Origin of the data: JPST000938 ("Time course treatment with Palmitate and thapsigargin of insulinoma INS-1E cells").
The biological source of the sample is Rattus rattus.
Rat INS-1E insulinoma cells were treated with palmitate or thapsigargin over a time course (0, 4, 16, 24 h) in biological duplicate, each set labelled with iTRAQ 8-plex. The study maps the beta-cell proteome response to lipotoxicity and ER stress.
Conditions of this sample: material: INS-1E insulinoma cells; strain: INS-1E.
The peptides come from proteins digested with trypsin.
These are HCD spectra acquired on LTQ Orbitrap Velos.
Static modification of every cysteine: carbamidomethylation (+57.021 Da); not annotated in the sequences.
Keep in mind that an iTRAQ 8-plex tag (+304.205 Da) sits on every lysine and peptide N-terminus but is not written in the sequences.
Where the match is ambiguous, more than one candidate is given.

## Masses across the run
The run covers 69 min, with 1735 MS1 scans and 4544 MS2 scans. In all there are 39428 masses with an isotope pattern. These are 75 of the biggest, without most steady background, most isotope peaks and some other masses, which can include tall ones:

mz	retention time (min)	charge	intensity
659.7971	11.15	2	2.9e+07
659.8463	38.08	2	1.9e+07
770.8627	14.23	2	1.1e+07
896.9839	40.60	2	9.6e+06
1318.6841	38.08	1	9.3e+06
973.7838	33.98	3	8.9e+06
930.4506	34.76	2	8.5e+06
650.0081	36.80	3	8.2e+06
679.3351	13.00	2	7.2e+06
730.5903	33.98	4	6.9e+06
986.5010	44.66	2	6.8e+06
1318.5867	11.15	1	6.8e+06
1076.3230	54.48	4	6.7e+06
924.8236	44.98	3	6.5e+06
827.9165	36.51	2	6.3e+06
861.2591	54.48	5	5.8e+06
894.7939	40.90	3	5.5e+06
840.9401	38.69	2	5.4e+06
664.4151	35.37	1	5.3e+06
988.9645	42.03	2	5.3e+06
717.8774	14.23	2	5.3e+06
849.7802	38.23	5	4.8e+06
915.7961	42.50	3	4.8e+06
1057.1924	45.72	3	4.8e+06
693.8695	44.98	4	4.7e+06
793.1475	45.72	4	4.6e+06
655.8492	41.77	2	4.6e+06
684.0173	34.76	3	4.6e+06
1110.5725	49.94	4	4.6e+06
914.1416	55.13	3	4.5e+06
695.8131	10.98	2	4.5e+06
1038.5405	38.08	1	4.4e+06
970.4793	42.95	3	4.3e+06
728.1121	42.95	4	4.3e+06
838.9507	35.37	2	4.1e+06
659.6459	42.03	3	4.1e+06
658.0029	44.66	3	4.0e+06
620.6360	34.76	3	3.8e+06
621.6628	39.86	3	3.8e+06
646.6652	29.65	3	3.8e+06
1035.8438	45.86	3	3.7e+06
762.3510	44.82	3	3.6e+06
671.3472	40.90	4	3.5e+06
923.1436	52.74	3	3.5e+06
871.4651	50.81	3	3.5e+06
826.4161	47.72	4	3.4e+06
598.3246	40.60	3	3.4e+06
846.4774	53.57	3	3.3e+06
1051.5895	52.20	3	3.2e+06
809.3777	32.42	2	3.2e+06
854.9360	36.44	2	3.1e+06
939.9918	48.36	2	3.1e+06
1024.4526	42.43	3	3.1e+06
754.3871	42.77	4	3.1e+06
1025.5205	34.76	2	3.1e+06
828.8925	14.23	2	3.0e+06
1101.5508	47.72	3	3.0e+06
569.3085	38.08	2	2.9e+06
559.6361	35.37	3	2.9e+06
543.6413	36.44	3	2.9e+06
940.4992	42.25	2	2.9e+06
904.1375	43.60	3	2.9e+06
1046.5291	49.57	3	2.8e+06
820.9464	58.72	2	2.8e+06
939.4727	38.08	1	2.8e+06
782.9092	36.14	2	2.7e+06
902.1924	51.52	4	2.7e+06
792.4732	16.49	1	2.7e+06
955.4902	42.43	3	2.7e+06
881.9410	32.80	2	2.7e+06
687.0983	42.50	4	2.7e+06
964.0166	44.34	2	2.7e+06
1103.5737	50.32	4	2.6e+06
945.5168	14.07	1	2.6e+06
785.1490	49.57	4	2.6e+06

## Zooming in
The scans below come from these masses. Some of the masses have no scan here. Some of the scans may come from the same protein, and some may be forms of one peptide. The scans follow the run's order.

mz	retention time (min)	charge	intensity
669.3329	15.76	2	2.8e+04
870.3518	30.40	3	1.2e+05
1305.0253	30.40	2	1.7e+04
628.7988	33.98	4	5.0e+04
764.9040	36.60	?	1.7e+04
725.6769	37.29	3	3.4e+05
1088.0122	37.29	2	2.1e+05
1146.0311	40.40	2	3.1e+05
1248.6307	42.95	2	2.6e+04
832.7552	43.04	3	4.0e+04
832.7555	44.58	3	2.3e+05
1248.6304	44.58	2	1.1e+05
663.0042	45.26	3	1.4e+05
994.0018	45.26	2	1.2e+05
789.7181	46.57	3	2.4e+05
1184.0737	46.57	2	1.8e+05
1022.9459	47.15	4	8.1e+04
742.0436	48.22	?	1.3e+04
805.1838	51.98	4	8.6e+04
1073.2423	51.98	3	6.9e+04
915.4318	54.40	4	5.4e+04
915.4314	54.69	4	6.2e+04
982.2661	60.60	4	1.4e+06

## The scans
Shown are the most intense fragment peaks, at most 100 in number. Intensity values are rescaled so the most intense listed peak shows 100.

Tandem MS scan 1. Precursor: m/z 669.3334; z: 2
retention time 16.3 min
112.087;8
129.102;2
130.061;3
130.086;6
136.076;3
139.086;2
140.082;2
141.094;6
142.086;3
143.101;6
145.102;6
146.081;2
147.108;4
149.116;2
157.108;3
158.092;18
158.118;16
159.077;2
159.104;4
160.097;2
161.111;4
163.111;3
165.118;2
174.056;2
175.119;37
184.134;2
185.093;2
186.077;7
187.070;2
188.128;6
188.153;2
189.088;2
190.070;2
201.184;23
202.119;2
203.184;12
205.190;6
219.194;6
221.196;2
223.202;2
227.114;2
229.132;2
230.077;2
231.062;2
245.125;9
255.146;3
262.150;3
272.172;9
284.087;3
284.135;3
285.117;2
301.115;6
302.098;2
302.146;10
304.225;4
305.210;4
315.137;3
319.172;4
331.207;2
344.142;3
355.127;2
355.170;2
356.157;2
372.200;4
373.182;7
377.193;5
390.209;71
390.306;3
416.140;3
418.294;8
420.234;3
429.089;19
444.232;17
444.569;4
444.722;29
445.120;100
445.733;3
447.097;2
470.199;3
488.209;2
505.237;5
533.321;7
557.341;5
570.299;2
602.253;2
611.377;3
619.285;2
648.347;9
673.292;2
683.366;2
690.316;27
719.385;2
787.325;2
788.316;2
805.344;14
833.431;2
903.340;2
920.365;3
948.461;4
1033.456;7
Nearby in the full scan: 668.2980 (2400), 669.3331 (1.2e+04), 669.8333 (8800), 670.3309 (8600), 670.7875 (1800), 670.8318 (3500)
Proposed sequence: LDDANDAGSR [high]
From: DNA topoisomerase 2-alpha (Top2a, P41516, Rattus norvegicus)
Interpreted peaks: 175.12 is y(1); 262.15 is y(2); 319.17 is y(3); 390.21 is y(4); 505.24 is y(5); 619.29 is y(6); 690.32 is y(7); 805.34 is y(8); 920.37 is y(9); 418.29 is b(1); 533.32 is b(2); 648.35 is b(3); 719.39 is b(4); 833.43 is b(5); 948.46 is b(6); 157.11 is y(1)-H2O; 158.09 is y(1)-NH3; 245.13 is y(2)-NH3; 302.15 is y(3)-NH3; 372.20 is y(4)-H2O; 373.18 is y(4)-NH3; 488.21 is y(5)-NH3; 602.25 is y(6)-NH3; 673.29 is y(7)-NH3; 787.33 is y(8)-H2O; 788.32 is y(8)-NH3; 903.34 is y(9)-NH3; 390.31 is a(1); 301.12 is DAN internal; 302.10 is DDA internal; 416.14 is DDAN internal; 112.09 is immonium R-NH3; 305.21 is cleaved tag

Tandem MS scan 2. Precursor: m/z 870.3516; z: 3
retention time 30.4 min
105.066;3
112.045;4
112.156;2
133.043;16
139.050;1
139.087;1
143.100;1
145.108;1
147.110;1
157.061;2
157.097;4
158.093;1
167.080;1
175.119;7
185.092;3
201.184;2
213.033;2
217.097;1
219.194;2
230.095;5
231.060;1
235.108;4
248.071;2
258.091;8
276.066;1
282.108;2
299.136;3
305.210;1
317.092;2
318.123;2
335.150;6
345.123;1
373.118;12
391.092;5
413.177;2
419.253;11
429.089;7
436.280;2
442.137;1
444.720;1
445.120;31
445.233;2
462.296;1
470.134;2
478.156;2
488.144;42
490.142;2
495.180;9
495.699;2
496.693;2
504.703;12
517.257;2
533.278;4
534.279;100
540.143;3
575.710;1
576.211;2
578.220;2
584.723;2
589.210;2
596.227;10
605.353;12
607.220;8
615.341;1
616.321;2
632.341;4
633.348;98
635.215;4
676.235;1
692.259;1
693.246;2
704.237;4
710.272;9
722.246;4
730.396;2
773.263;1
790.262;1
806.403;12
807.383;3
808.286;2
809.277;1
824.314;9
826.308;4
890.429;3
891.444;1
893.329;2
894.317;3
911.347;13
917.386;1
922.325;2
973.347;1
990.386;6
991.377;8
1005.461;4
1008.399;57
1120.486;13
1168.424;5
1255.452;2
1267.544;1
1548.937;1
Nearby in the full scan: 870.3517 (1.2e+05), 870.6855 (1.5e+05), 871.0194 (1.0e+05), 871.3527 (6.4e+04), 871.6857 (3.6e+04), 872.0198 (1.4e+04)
Proposed sequence: NDVPCDDFSSCPSNNTCCR [high]
From: Progranulin (Grn, P23785, Rattus norvegicus)
Interpreted peaks: 175.12 is y(1); 335.15 is y(2); 495.18 is y(3); 596.23 is y(4); 710.27 is y(5); 824.31 is y(6); 911.35 is y(7); 1008.40 is y(8); 504.70 is y(8)^2; 1168.42 is y(9); 584.72 is y(9)^2; 1255.45 is y(10); 419.25 is b(1); 534.28 is b(2); 633.35 is b(3); 730.40 is b(4); 890.43 is b(5); 1005.46 is b(6); 1120.49 is b(7); 1267.54 is b(8); 158.09 is y(1)-NH3; 318.12 is y(2)-NH3; 478.16 is y(3)-NH3; 578.22 is y(4)-H2O; 692.26 is y(5)-H2O; 693.25 is y(5)-NH3; 893.33 is y(7)-H2O; 894.32 is y(7)-NH3; 990.39 is y(8)-H2O; 991.38 is y(8)-NH3; 495.70 is y(8)-H2O^2; 575.71 is y(9)-H2O^2; 576.21 is y(9)-NH3^2; 517.26 is b(2)-NH3; 615.34 is b(3)-H2O; 616.32 is b(3)-NH3; 605.35 is a(3); 157.10 is PS-CO internal; 167.08 is PS-H2O internal; 185.09 is PS internal; 217.10 is FS-H2O internal; 230.10 is PC-CO internal; 231.06 is DD internal; 235.11 is FS internal; 248.07 is SC internal; 258.09 is PC internal; 276.07 is CD internal; 299.14 is PSN internal; 345.12 is SCP internal; 373.12 is PCD internal; 391.09 is CDD internal; 413.18 is PSNN internal; 488.14 is PCDD internal; 635.22 is PCDDF internal; 722.25 is PCDDFS internal; 133.04 is immonium C(cam); 305.21 is cleaved tag; 891.44 is b(5) M+1

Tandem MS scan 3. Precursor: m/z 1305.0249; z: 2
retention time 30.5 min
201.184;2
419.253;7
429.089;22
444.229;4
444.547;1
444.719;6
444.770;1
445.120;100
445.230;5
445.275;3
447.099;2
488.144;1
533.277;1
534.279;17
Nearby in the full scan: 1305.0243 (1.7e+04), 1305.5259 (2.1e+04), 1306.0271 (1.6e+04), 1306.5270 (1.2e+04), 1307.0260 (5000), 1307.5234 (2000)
Proposed sequence: NDVPCDDFSSCPSNNTCCR [low]
From: Progranulin (Grn, P23785, Rattus norvegicus), if the peptide is right
Interpreted peaks: 419.25 is b(1); 534.28 is b(2)

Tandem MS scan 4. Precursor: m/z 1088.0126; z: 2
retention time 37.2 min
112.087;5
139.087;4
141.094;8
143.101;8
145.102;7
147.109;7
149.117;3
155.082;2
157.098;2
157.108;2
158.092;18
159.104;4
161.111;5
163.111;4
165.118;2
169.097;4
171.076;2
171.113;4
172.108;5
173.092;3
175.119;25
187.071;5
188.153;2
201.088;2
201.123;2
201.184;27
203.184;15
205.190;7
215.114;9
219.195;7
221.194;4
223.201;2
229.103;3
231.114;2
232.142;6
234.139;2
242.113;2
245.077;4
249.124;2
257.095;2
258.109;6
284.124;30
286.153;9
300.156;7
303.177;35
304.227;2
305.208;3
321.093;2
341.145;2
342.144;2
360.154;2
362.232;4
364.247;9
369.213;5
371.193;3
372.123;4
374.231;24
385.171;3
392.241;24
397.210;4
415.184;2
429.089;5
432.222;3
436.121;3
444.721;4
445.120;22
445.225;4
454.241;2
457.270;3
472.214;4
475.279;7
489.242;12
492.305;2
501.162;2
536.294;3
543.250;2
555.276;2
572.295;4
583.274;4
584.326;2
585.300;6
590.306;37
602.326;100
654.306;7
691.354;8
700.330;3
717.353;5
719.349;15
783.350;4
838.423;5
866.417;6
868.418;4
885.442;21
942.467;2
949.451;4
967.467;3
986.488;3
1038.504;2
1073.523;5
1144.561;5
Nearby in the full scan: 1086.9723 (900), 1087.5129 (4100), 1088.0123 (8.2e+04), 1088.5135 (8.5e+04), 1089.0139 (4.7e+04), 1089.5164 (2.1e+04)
Proposed sequence: SM(ox)DEFTASTPADLGEAGR [high]
From: Wings apart-like protein homolog (Wapl, D4ADT3, Rattus norvegicus)
Interpreted peaks: 175.12 is y(1); 232.14 is y(2); 303.18 is y(3); 432.22 is y(4); 489.24 is y(5); 602.33 is y(6); 717.35 is y(7); 885.44 is y(9); 986.49 is y(10); 1073.52 is y(11); 1144.56 is y(12); 392.24 is b(1); 654.31 is b(3); 783.35 is b(4); 157.11 is y(1)-H2O; 158.09 is y(1)-NH3; 215.11 is y(2)-NH3; 286.15 is y(3)-NH3; 472.21 is y(5)-NH3; 585.30 is y(6)-NH3; 700.33 is y(7)-NH3; 868.42 is y(9)-NH3; 475.28 is b(2)-CH4SO; 590.31 is b(3)-CH4SO; 719.35 is b(4)-CH4SO; 866.42 is b(5)-CH4SO; 967.47 is b(6)-CH4SO; 1038.50 is b(7)-CH4SO; 364.25 is a(1); 155.08 is TA-H2O internal; 169.10 is PA internal; 171.11 is LG internal; 173.09 is TA internal; 187.07 is AD internal; 201.09 is EA internal; 231.11 is FT-H2O internal; 245.08 is DE internal; 249.12 is FT internal; 258.11 is GEA internal; 284.12 is PAD internal; 300.16 is ADL internal; 371.19 is LGEA internal; 385.17 is TPAD internal; 397.21 is PADL internal; 415.18 is DLGE internal; 583.27 is PADLGE internal; 112.09 is immonium R-NH3; 305.21 is cleaved tag

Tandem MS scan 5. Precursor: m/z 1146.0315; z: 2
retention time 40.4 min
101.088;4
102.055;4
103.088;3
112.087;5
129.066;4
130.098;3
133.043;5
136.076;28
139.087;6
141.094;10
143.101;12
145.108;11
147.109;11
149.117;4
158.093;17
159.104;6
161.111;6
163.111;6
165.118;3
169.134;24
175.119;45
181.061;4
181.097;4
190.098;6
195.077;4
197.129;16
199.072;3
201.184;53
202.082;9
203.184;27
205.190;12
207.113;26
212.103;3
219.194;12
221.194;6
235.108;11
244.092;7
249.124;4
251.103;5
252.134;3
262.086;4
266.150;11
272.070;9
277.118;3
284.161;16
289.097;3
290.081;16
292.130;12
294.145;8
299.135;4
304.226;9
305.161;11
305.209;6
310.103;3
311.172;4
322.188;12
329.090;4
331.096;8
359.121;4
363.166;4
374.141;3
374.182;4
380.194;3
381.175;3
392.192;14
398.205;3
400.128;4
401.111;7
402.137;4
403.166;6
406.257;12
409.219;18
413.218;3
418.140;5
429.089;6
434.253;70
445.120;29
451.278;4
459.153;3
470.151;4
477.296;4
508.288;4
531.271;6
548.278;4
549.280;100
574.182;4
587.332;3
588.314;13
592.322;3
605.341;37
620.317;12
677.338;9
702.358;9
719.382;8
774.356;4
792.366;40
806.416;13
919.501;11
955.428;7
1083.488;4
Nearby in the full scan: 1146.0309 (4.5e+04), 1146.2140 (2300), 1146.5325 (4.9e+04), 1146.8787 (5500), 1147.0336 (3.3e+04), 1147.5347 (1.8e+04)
Proposed sequence: EDAGDYQCEISNPVSFR [high]
From: Cell adhesion molecule CEACAM1 (Ceacam1, P16573, Rattus norvegicus)
Interpreted peaks: 175.12 is y(1); 322.19 is y(2); 409.22 is y(3); 508.29 is y(4); 605.34 is y(5); 719.38 is y(6); 806.42 is y(7); 919.50 is y(8); 434.25 is b(1); 549.28 is b(2); 620.32 is b(3); 677.34 is b(4); 792.37 is b(5); 955.43 is b(6); 1083.49 is b(7); 158.09 is y(1)-NH3; 305.16 is y(2)-NH3; 392.19 is y(3)-NH3; 587.33 is y(5)-H2O; 588.31 is y(5)-NH3; 702.36 is y(6)-NH3; 531.27 is b(2)-H2O; 774.36 is b(5)-H2O; 406.26 is a(1); 592.32 is a(3); 129.07 is AG internal; 169.13 is PV-CO internal; 197.13 is PV internal; 202.08 is SN internal; 207.11 is SF-CO internal; 212.10 is NP internal; 235.11 is SF internal; 244.09 is DAG internal; 262.09 is CE-CO internal; 266.15 is PVS-H2O internal; 272.07 is CE-H2O internal; 284.16 is PVS internal; 289.10 is QC internal; 290.08 is CE internal; 292.13 is YQ internal; 299.14 is SNP internal; 311.17 is NPV internal; 359.12 is DAGD internal; 398.21 is SNPV internal; 400.13 is QCE-H2O internal; 403.17 is CEI internal; 418.14 is QCE internal; 102.06 is immonium E; 112.09 is immonium R-NH3; 133.04 is immonium C(cam); 136.08 is immonium Y; 305.21 is cleaved tag

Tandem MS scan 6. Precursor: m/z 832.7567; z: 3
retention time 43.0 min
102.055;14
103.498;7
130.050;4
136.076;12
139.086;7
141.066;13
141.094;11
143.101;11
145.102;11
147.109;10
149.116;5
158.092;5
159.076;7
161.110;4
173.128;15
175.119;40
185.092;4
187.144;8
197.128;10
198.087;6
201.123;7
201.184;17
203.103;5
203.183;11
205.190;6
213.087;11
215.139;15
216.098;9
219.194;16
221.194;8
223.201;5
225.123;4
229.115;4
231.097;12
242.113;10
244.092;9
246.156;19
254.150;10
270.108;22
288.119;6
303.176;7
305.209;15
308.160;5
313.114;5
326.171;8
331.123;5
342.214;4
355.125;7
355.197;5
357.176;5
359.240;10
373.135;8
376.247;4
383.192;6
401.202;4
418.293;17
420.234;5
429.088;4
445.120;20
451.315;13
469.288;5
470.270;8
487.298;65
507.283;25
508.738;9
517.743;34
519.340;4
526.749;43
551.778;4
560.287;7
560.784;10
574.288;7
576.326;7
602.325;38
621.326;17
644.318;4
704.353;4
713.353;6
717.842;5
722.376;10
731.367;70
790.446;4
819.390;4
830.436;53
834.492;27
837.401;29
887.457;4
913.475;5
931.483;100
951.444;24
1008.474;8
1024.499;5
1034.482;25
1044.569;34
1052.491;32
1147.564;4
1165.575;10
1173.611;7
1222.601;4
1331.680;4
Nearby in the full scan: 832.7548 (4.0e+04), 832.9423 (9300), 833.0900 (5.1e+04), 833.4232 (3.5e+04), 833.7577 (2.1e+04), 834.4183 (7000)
Proposed sequence: W(ox)NTDNTLGTEITVEDQLAR [fairly high]
From: Non-selective voltage-gated ion channel VDAC1 (Vdac1, Q9Z2L0, Rattus norvegicus)
Interpreted peaks: 175.12 is y(1); 246.16 is y(2); 359.24 is y(3); 487.30 is y(4); 602.33 is y(5); 731.37 is y(6); 830.44 is y(7); 931.48 is y(8); 1044.57 is y(9); 1173.61 is y(10); 1331.68 is y(12); 507.28 is b(1); 621.33 is b(2); 722.38 is b(3); 837.40 is b(4); 951.44 is b(5); 1052.49 is b(6); 1165.58 is b(7); 1222.60 is b(8); 158.09 is y(1)-NH3; 342.21 is y(3)-NH3; 469.29 is y(4)-H2O; 470.27 is y(4)-NH3; 713.35 is y(6)-H2O; 913.48 is y(8)-H2O; 819.39 is b(4)-H2O; 1034.48 is b(6)-H2O; 1147.56 is b(7)-H2O; 1024.50 is a(6); 141.07 is GT-H2O internal; 159.08 is GT internal; 173.13 is TV-CO internal; 187.14 is TL-CO internal; 197.13 is TL-H2O internal; 198.09 is NT-H2O internal; 201.12 is TV internal; 203.10 is TE-CO internal; 213.09 is TE-H2O internal; 215.14 is TL internal; 216.10 is NT internal; 229.12 is VE internal; 231.10 is TE internal; 244.09 is DQ internal; 270.11 is GTE-H2O internal; 288.12 is GTE internal; 313.11 is NTD-H2O internal; 331.12 is NTD internal; 355.13 is EDQ-H2O internal; 357.18 is DQL internal; 373.14 is EDQ internal; 401.20 is LGTE internal; 102.06 is immonium E; 305.21 is cleaved tag

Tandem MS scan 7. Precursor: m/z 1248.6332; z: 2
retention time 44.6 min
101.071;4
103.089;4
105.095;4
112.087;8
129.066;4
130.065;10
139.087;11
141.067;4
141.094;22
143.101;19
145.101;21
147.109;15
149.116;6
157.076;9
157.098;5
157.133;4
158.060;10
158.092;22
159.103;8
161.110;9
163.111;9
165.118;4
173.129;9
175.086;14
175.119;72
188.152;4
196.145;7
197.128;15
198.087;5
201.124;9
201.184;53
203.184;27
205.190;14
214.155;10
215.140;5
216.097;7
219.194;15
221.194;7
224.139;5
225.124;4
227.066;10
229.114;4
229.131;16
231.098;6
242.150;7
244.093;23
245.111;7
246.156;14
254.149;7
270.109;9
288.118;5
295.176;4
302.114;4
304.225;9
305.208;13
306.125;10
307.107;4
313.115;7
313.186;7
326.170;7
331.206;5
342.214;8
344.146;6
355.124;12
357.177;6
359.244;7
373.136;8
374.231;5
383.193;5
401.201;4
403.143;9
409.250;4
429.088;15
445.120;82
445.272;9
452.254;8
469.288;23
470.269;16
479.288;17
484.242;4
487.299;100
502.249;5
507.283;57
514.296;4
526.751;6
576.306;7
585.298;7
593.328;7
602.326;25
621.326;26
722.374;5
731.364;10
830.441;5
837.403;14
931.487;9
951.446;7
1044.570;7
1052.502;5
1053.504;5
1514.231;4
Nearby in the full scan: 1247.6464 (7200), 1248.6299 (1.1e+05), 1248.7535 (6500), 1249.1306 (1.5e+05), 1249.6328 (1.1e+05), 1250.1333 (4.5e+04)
The same neutral mass as scan 6, in a different charge state, but 2 min later. The peaks in common include that scan's y(2), y(3), y(4), y(5), y(6), y(7), y(8) and y(9).
Proposed sequence: W(ox)NTDNTLGTEITVEDQLAR [fairly high]
From: Non-selective voltage-gated ion channel VDAC1 (Vdac1, Q9Z2L0, Rattus norvegicus)
Interpreted peaks: 175.12 is y(1); 246.16 is y(2); 359.24 is y(3); 487.30 is y(4); 602.33 is y(5); 731.36 is y(6); 830.44 is y(7); 931.49 is y(8); 1044.57 is y(9); 507.28 is b(1); 621.33 is b(2); 722.37 is b(3); 837.40 is b(4); 951.45 is b(5); 1052.50 is b(6); 158.09 is y(1)-NH3; 229.13 is y(2)-NH3; 342.21 is y(3)-NH3; 469.29 is y(4)-H2O; 470.27 is y(4)-NH3; 585.30 is y(5)-NH3; 479.29 is a(1); 593.33 is a(2); 270.11 is GTE-H2O internal; 288.12 is GTE internal; 313.19 is QLA internal; 344.15 is VED internal; 355.12 is EDQ-H2O internal; 357.18 is DQL internal; 373.14 is EDQ internal; 401.20 is LGTE internal; 101.07 is immonium Q; 112.09 is immonium R-NH3; 305.21 is cleaved tag; 1053.50 is b(6) M+1

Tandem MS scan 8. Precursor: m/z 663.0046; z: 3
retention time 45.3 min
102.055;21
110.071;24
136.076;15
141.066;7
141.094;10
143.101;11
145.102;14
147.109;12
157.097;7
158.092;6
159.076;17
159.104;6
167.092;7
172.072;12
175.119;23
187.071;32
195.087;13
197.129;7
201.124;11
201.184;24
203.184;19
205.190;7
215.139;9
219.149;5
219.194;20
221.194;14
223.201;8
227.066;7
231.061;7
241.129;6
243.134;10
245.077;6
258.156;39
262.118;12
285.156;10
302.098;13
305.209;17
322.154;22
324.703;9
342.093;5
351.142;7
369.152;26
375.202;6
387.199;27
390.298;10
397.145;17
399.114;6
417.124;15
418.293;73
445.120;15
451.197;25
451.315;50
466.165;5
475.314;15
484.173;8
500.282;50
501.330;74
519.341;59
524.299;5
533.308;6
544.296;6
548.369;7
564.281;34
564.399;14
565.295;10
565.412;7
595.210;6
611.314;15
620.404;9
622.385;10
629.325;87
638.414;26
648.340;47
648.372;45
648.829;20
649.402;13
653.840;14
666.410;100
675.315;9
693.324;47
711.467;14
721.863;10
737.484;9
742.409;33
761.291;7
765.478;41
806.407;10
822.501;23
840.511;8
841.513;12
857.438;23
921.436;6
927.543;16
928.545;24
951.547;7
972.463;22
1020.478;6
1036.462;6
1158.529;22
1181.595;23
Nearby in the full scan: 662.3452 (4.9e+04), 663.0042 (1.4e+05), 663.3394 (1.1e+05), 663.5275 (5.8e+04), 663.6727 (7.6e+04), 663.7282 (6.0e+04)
Proposed sequence: LTFVGEDDIEIEM(ox)R [high]
From: Tudor and KH domain-containing protein (Tdrkh, A6K2Q7, Rattus norvegicus)
Interpreted peaks: 175.12 is y(1); 322.15 is y(2); 451.20 is y(3); 564.28 is y(4); 693.32 is y(5); 806.41 is y(6); 921.44 is y(7); 1036.46 is y(8); 418.29 is b(1); 519.34 is b(2); 666.41 is b(3); 765.48 is b(4); 822.50 is b(5); 951.55 is b(6); 1181.60 is b(8); 158.09 is y(1)-NH3; 258.16 is y(2)-CH4SO; 387.20 is y(3)-CH4SO; 500.28 is y(4)-CH4SO; 629.33 is y(5)-CH4SO; 675.32 is y(5)-H2O; 742.41 is y(6)-CH4SO; 857.44 is y(7)-CH4SO; 972.46 is y(8)-CH4SO; 1158.53 is y(10)-CH4SO; 501.33 is b(2)-H2O; 390.30 is a(1); 638.41 is a(3); 737.48 is a(4); 302.10 is GED internal; 417.12 is GEDD internal; 102.06 is immonium E; 305.21 is cleaved tag

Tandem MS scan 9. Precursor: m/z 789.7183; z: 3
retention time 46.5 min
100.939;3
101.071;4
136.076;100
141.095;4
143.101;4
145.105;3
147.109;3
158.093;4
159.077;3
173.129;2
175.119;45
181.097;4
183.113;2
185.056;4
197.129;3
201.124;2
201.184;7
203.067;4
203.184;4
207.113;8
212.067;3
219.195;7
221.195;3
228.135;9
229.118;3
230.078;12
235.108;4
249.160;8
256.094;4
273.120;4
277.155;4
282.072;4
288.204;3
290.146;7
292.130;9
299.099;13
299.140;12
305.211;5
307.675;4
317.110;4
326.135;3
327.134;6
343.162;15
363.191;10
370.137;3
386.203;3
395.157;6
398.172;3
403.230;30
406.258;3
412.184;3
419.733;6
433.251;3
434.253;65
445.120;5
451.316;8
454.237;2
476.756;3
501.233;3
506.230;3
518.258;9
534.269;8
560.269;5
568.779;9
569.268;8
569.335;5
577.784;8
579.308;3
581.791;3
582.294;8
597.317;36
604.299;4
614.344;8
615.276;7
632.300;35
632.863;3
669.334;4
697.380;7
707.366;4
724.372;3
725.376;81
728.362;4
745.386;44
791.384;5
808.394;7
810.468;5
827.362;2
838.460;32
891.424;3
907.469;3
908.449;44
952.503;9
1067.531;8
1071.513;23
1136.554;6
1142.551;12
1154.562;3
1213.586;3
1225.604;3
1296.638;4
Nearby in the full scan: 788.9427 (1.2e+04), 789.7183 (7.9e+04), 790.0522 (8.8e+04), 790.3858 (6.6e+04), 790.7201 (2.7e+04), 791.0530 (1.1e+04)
Proposed sequence: EYQLNDSAAYYLNDLDR [high]
From: Guanine nucleotide-binding protein G(i) subunit alpha-1 (Gnai1, P10824, Rattus norvegicus) (or a close relative)
Interpreted peaks: 175.12 is y(1); 290.15 is y(2); 403.23 is y(3); 518.26 is y(4); 632.30 is y(5); 745.39 is y(6); 908.45 is y(7); 1071.51 is y(8); 1142.55 is y(9); 1213.59 is y(10); 434.25 is b(1); 597.32 is b(2); 725.38 is b(3); 838.46 is b(4); 952.50 is b(5); 1067.53 is b(6); 1154.56 is b(7); 1225.60 is b(8); 1296.64 is b(9); 158.09 is y(1)-NH3; 273.12 is y(2)-NH3; 386.20 is y(3)-NH3; 501.23 is y(4)-NH3; 615.28 is y(5)-NH3; 728.36 is y(6)-NH3; 891.42 is y(7)-NH3; 579.31 is b(2)-H2O; 707.37 is b(3)-H2O; 1136.55 is b(7)-H2O; 406.26 is a(1); 697.38 is a(3); 810.47 is a(4); 159.08 is SA internal; 185.06 is DS-H2O internal; 201.12 is DL-CO internal; 203.07 is DS internal; 207.11 is AY-CO internal; 228.14 is LN internal; 229.12 is DL internal; 230.08 is ND internal; 235.11 is AY internal; 249.16 is YL-CO internal; 277.16 is YL internal; 292.13 is YQ internal; 299.10 is NDS-H2O internal; 299.14 is YY-CO internal; 317.11 is NDS internal; 327.13 is YY internal; 343.16 is LND internal; 398.17 is AYY internal; 506.23 is YLND internal; 101.07 is immonium Q; 136.08 is immonium Y; 305.21 is cleaved tag

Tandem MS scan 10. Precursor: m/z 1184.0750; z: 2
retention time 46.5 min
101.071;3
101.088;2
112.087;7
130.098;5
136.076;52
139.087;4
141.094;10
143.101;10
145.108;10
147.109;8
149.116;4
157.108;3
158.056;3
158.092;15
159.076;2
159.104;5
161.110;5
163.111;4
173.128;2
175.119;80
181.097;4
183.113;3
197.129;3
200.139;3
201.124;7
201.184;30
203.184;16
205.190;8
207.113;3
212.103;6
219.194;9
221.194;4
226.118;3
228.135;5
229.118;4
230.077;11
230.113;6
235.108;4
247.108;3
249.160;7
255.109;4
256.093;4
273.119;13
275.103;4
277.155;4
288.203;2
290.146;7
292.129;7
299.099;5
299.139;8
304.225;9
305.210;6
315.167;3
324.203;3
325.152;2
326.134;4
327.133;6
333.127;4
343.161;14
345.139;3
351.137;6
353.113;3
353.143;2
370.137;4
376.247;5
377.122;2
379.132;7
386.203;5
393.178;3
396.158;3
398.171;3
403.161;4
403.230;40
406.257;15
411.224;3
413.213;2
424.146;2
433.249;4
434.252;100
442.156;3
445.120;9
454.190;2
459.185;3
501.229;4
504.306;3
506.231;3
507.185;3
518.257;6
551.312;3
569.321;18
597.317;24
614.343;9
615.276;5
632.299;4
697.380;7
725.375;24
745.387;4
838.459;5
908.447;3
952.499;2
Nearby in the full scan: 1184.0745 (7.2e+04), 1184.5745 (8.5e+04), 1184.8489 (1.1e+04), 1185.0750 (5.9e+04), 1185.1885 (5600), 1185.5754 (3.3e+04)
Same neutral mass as scan 9, in a different charge state and at about the same time. The peaks in common include that scan's b(5), y(1), y(2), y(3), y(4), y(5), y(6) and y(7).
Proposed sequence: EYQLNDSAAYYLNDLDR [high]
From: Guanine nucleotide-binding protein G(i) subunit alpha-1 (Gnai1, P10824, Rattus norvegicus) (or a close relative)
Interpreted peaks: 175.12 is y(1); 290.15 is y(2); 403.23 is y(3); 518.26 is y(4); 632.30 is y(5); 745.39 is y(6); 908.45 is y(7); 434.25 is b(1); 597.32 is b(2); 725.38 is b(3); 838.46 is b(4); 952.50 is b(5); 157.11 is y(1)-H2O; 158.09 is y(1)-NH3; 273.12 is y(2)-NH3; 386.20 is y(3)-NH3; 501.23 is y(4)-NH3; 615.28 is y(5)-NH3; 406.26 is a(1); 569.32 is a(2); 697.38 is a(3); 159.08 is SA internal; 200.14 is LN-CO internal; 201.12 is DL-CO internal; 207.11 is AY-CO internal; 212.10 is SAA-H2O internal; 228.14 is LN internal; 229.12 is DL internal; 230.08 is ND internal; 230.11 is SAA internal; 235.11 is AY internal; 249.16 is YL-CO internal; 277.16 is YL internal; 292.13 is YQ internal; 299.14 is YY-CO internal; 327.13 is YY internal; 343.16 is LND internal; 345.14 is DSAA internal; 393.18 is SAAY internal; 398.17 is AYY internal; 506.23 is YLND internal; 101.07 is immonium Q; 112.09 is immonium R-NH3; 136.08 is immonium Y; 305.21 is cleaved tag

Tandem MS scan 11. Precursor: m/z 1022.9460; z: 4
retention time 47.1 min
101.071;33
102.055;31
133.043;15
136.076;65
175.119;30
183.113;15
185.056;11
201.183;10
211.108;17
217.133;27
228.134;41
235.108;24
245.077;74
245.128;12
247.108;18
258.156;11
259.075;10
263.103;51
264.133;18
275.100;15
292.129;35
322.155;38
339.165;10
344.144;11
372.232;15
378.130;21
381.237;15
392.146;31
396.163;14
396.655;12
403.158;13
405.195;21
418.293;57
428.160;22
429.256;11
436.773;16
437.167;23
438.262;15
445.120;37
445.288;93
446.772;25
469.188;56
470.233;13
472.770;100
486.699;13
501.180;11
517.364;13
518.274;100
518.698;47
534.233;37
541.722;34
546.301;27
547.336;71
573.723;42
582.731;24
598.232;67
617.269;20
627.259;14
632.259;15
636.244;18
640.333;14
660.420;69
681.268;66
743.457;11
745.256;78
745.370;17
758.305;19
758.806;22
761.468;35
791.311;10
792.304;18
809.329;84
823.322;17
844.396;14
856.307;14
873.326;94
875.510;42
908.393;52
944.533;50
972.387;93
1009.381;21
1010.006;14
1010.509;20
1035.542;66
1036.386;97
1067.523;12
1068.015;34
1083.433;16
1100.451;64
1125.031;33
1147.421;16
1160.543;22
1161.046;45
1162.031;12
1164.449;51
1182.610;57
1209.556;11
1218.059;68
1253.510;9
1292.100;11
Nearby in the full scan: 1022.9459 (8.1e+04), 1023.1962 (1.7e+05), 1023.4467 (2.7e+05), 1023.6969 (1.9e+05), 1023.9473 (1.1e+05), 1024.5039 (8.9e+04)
Proposed sequence: LEITNCFPFPQHTEDDADFDEVQYQM(ox)EMM(diox)R [low]; alternatively LEITNCFPFPQHTEDDADFDEVQYQM(ox)EM(diox)MR [very low]; alternatively LEITNCFPFPQHTEDDADFDEVQYQMEM(diox)M(ox)R [very low]
From: Eukaryotic translation initiation factor 3 subunit H (Eif3h, Q6P9U8, Rattus norvegicus)
Interpreted peaks (top candidate): 175.12 is y(1); 469.19 is y(3); 598.23 is y(4); 745.26 is y(5); 873.33 is y(6); 437.17 is y(6)^2; 1036.39 is y(7); 518.70 is y(7)^2; 1164.45 is y(8); 582.73 is y(8)^2; 632.26 is y(9)^2; 418.29 is b(1); 547.34 is b(2); 660.42 is b(3); 761.47 is b(4); 875.51 is b(5); 1035.54 is b(6); 1182.61 is b(7); 1010.01 is b(14)^2; 1067.52 is b(15)^2; 1125.03 is b(16)^2; 1160.54 is b(17)^2; 1218.06 is b(18)^2; 681.27 is y(5)-CH4SO; 809.33 is y(6)-CH4SO; 856.31 is y(6)-NH3; 428.16 is y(6)-H2O^2; 972.39 is y(7)-CH4SO; 486.70 is y(7)-CH4SO^2; 1100.45 is y(8)-CH4SO; 1147.42 is y(8)-NH3; 573.72 is y(8)-H2O^2; 743.46 is b(4)-H2O; 1209.56 is b(18)-NH3^2; 217.13 is FP-CO internal; 228.13 is VQ internal; 235.11 is DF-CO internal; 245.08 is ED internal; 245.13 is FP internal; 263.10 is DF internal; 264.13 is QY-CO internal; 292.13 is QY internal; 344.14 is DEV internal; 378.13 is DFD internal; 392.15 is FDE internal; 470.23 is PFPQ internal; 101.07 is immonium Q; 102.06 is immonium E; 133.04 is immonium C(cam); 136.08 is immonium Y; 1010.51 is b(14)^2 M+1; 1161.05 is b(17)^2 M+1

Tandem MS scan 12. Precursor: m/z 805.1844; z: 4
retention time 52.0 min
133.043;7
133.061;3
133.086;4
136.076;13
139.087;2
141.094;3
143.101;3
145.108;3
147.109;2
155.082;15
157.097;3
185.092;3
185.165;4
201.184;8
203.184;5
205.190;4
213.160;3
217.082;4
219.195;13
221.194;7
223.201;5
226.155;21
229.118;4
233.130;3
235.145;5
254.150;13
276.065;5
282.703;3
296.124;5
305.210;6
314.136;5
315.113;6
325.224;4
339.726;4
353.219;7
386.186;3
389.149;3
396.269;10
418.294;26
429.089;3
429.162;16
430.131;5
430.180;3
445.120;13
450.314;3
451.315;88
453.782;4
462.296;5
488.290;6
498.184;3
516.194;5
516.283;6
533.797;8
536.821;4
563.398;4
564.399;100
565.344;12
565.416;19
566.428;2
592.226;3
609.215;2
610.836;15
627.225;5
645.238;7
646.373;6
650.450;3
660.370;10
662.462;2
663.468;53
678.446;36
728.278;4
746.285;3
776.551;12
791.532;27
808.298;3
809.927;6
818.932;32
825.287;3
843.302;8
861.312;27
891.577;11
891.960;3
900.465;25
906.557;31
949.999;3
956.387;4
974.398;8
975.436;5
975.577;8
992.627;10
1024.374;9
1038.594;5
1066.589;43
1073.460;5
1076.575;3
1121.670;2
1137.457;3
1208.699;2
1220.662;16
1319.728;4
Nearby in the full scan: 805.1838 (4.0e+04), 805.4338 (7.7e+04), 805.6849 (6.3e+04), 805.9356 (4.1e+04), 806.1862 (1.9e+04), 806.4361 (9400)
Proposed sequence: IFLIDCPGVVYPSEDSETDIVLK [high]
From: Nucleolar GTP-binding protein 2 (Gnl2, F7ENI9, Rattus norvegicus)
Interpreted peaks: 451.32 is y(1); 564.40 is y(2); 282.70 is y(2)^2; 663.47 is y(3); 776.55 is y(4); 891.58 is y(5); 992.63 is y(6); 1121.67 is y(7); 1208.70 is y(8); 818.93 is y(12)^2; 900.47 is y(13)^2; 950.00 is y(14)^2; 1076.58 is y(17)^2; 418.29 is b(1); 678.45 is b(3); 791.53 is b(4); 906.56 is b(5); 1066.59 is b(6); 1220.66 is b(8); 1319.73 is b(9); 809.93 is y(12)-H2O^2; 650.45 is a(3); 1038.59 is a(6); 155.08 is PG internal; 157.10 is GV internal; 185.09 is PS internal; 185.17 is IV-CO internal; 213.16 is IV internal; 217.08 is SE internal; 229.12 is ID internal; 254.15 is PGV internal; 276.07 is DC internal; 296.12 is PSE-H2O internal; 314.14 is PSE internal; 315.11 is CPG internal; 353.22 is PGVV internal; 389.15 is IDC internal; 429.16 is PSED internal; 430.13 is DCPG internal; 516.19 is PSEDS internal; 516.28 is PGVVY internal; 645.24 is PSEDSE internal; 133.04 is immonium C(cam); 136.08 is immonium Y; 305.21 is cleaved tag

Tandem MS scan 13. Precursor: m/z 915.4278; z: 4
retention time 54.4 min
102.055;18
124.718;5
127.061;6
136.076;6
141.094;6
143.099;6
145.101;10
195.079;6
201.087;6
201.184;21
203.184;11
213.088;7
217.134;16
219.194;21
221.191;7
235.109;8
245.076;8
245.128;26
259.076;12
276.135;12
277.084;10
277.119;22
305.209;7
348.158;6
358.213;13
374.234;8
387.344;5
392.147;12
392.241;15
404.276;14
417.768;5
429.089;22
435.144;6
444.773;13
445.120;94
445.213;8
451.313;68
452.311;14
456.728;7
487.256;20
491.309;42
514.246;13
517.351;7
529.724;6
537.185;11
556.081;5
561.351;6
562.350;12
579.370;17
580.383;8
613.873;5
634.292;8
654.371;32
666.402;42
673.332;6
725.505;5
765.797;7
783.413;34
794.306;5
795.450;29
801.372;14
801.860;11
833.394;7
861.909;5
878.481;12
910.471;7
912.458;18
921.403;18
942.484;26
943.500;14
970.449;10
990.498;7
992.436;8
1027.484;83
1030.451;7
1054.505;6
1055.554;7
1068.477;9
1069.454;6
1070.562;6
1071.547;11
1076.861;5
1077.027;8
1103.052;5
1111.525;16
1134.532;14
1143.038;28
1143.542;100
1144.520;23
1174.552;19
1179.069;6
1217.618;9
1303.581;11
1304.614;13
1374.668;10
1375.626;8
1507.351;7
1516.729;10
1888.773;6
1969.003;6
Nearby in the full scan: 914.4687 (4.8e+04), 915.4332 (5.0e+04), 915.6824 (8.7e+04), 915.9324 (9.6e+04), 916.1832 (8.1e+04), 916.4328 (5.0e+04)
Proposed sequence: SVYEEDFEAPFLEM(ox)SAEFFQM(ox)ESQK [high]
From: Cullin-3 (Cul3, B5DF89, Rattus norvegicus)
Interpreted peaks: 451.31 is y(1); 579.37 is y(2); 666.40 is y(3); 795.45 is y(4); 942.48 is y(5); 1070.56 is y(6); 1217.62 is y(7); 1143.04 is y(16)^2; 392.24 is b(1); 491.31 is b(2); 654.37 is b(3); 783.41 is b(4); 912.46 is b(5); 1027.48 is b(6); 1174.55 is b(7); 1303.58 is b(8); 1374.67 is b(9); 562.35 is y(2)-NH3; 878.48 is y(5)-CH4SO; 1134.53 is y(16)-NH3^2; 348.16 is FEA internal; 358.21 is PFL internal; 392.15 is EDF internal; 445.21 is FEAP internal; 487.26 is PFLE internal; 537.19 is YEED internal; 634.29 is PFLEM(ox) internal; 102.06 is immonium E; 136.08 is immonium Y; 305.21 is cleaved tag; 452.31 is y(1) M+1; 580.38 is y(2) M+1; 943.50 is y(5) M+1

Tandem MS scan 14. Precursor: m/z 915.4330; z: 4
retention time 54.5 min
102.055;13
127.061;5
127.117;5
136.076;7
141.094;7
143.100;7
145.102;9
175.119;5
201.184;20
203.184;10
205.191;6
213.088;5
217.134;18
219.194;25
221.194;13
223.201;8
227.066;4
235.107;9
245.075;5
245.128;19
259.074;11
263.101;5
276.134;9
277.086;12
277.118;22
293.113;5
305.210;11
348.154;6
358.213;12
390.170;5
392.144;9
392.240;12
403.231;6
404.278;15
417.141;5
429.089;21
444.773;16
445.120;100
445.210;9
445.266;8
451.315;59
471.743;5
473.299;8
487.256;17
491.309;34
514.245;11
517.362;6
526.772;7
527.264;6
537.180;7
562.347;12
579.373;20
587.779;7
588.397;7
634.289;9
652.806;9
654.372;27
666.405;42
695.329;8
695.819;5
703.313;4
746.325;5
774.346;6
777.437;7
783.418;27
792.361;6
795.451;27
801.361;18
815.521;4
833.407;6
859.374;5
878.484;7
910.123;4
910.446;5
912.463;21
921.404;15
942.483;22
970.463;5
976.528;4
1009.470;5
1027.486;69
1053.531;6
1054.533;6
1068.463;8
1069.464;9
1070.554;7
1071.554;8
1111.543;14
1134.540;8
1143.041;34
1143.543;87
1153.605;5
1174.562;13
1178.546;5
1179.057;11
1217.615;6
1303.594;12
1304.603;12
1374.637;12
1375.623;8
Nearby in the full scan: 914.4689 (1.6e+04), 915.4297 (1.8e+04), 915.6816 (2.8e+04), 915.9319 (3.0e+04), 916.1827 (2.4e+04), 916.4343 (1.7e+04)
The same precursor as scan 13 and at about the same time. Recurring here: scan 13's y(1), y(2), y(3), y(4), y(5), y(6), y(7) and y(16)^2.
Proposed sequence: SVYEEDFEAPFLEM(ox)SAEFFQM(ox)ESQK [high]
From: Cullin-3 (Cul3, B5DF89, Rattus norvegicus)
Interpreted peaks: 451.32 is y(1); 579.37 is y(2); 666.41 is y(3); 795.45 is y(4); 942.48 is y(5); 471.74 is y(5)^2; 1070.55 is y(6); 1217.62 is y(7); 1143.04 is y(16)^2; 1178.55 is y(17)^2; 392.24 is b(1); 491.31 is b(2); 654.37 is b(3); 783.42 is b(4); 912.46 is b(5); 1027.49 is b(6); 1174.56 is b(7); 1303.59 is b(8); 1374.64 is b(9); 562.35 is y(2)-NH3; 777.44 is y(4)-H2O; 878.48 is y(5)-CH4SO; 1053.53 is y(6)-NH3; 526.77 is y(6)-H2O^2; 527.26 is y(6)-NH3^2; 1153.61 is y(7)-CH4SO; 1134.54 is y(16)-NH3^2; 473.30 is b(2)-H2O; 1009.47 is b(6)-H2O; 348.15 is FEA internal; 358.21 is PFL internal; 390.17 is LEM(ox) internal; 392.14 is EDF internal; 445.21 is FEAP internal; 487.26 is PFLE internal; 537.18 is YEED internal; 634.29 is PFLEM(ox) internal; 102.06 is immonium E; 136.08 is immonium Y; 305.21 is cleaved tag; 1054.53 is y(6)-NH3 M+1; 1071.55 is y(6) M+1; 1143.54 is y(16)^2 M+1; 1179.06 is y(17)^2 M+1; 1304.60 is b(8) M+1; 1375.62 is b(9) M+1

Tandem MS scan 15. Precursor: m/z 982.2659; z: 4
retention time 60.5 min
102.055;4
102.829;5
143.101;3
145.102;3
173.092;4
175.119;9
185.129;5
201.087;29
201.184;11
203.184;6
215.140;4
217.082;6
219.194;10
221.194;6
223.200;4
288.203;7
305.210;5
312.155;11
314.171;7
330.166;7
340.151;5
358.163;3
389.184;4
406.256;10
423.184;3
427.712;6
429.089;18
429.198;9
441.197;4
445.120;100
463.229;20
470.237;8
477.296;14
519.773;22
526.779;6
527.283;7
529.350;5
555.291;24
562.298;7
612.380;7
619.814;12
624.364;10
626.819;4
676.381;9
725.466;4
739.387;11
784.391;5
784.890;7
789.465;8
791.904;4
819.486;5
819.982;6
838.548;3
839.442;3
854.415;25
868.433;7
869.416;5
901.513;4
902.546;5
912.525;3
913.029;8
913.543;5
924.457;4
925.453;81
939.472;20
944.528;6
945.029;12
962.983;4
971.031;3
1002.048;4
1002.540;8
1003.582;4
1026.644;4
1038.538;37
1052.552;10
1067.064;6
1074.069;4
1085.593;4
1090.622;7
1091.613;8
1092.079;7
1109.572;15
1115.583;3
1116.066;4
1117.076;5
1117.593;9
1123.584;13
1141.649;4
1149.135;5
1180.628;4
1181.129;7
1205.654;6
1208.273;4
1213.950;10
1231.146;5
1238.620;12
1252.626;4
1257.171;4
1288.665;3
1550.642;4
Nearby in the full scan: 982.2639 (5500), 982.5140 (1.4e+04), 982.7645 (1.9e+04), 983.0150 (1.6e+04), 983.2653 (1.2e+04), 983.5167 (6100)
Proposed sequence: TAFDDAIAELDTLNEDSYKDSTLIM(ox)QLLR [fairly high]
From: 14-3-3 protein gamma (Ywhag, P61983, Rattus norvegicus)
Interpreted peaks: 175.12 is y(1); 288.20 is y(2); 529.35 is y(4); 676.38 is y(5); 789.47 is y(6); 902.55 is y(7); 1003.58 is y(8); 1090.62 is y(9); 1205.65 is y(10); 819.49 is y(11)^2; 944.53 is y(13)^2; 1002.05 is y(14)^2; 1123.58 is y(16)^2; 406.26 is b(1); 477.30 is b(2); 624.36 is b(3); 739.39 is b(4); 854.42 is b(5); 925.45 is b(6); 1038.54 is b(7); 1109.57 is b(8); 1238.62 is b(9); 612.38 is y(5)-CH4SO; 725.47 is y(6)-CH4SO; 838.55 is y(7)-CH4SO; 1141.65 is y(10)-CH4SO; 912.53 is y(13)-CH4SO^2; 312.16 is LDT-H2O internal; 314.17 is IAE internal; 330.17 is LDT internal; 340.15 is ELD-H2O internal; 358.16 is ELD internal; 389.18 is IM(ox)Q internal; 429.20 is AELD internal; 102.06 is immonium E; 305.21 is cleaved tag; 819.98 is y(11)^2 M+1; 945.03 is y(13)^2 M+1; 1002.54 is y(14)^2 M+1; 1091.61 is y(9) M+1

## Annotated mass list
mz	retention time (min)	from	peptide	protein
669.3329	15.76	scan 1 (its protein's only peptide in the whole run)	LDDANDAGSR	Top2a (rests on one peptide)
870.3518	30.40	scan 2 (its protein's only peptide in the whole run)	NDVPCDDFSSCPSNNTCCR	Grn (rests on one peptide)
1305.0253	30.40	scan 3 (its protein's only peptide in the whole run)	NDVPCDDFSSCPSNNTCCR (uncertain)	Grn, if the peptide is right (rests on one peptide)
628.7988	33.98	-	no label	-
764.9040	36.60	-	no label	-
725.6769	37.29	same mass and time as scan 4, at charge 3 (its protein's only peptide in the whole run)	SM(ox)DEFTASTPADLGEAGR	Wapl (rests on one peptide)
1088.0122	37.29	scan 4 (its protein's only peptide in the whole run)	SM(ox)DEFTASTPADLGEAGR	Wapl (rests on one peptide)
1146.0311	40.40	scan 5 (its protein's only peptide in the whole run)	EDAGDYQCEISNPVSFR	Ceacam1 (rests on one peptide)
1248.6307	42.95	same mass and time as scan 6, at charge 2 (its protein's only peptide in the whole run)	W(ox)NTDNTLGTEITVEDQLAR	Vdac1 (rests on one peptide)
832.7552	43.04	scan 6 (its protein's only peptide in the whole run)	W(ox)NTDNTLGTEITVEDQLAR	Vdac1 (rests on one peptide)
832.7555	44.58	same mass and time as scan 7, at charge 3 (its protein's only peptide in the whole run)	W(ox)NTDNTLGTEITVEDQLAR	Vdac1 (rests on one peptide)
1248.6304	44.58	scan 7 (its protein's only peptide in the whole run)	W(ox)NTDNTLGTEITVEDQLAR	Vdac1 (rests on one peptide)
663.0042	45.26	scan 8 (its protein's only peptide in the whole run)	LTFVGEDDIEIEM(ox)R	Tdrkh (rests on one peptide)
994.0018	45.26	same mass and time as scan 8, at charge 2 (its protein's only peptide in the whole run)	LTFVGEDDIEIEM(ox)R	Tdrkh (rests on one peptide)
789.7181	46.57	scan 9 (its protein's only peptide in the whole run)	EYQLNDSAAYYLNDLDR	Gnai1 (or a close relative) (rests on one peptide)
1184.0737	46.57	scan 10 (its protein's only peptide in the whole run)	EYQLNDSAAYYLNDLDR	Gnai1 (or a close relative) (rests on one peptide)
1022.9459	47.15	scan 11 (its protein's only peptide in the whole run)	LEITNCFPFPQHTEDDADFDEVQYQM(ox)EMM(diox)R (site uncertain)	Eif3h (rests on one peptide)
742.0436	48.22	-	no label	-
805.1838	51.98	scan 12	IFLIDCPGVVYPSEDSETDIVLK	Gnl2
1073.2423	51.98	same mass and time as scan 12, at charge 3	IFLIDCPGVVYPSEDSETDIVLK	Gnl2
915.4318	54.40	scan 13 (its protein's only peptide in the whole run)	SVYEEDFEAPFLEM(ox)SAEFFQM(ox)ESQK	Cul3 (rests on one peptide)
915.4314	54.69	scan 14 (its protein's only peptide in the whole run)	SVYEEDFEAPFLEM(ox)SAEFFQM(ox)ESQK	Cul3 (rests on one peptide)
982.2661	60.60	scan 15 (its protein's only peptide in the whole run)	TAFDDAIAELDTLNEDSYKDSTLIM(ox)QLLR	Ywhag (rests on one peptide)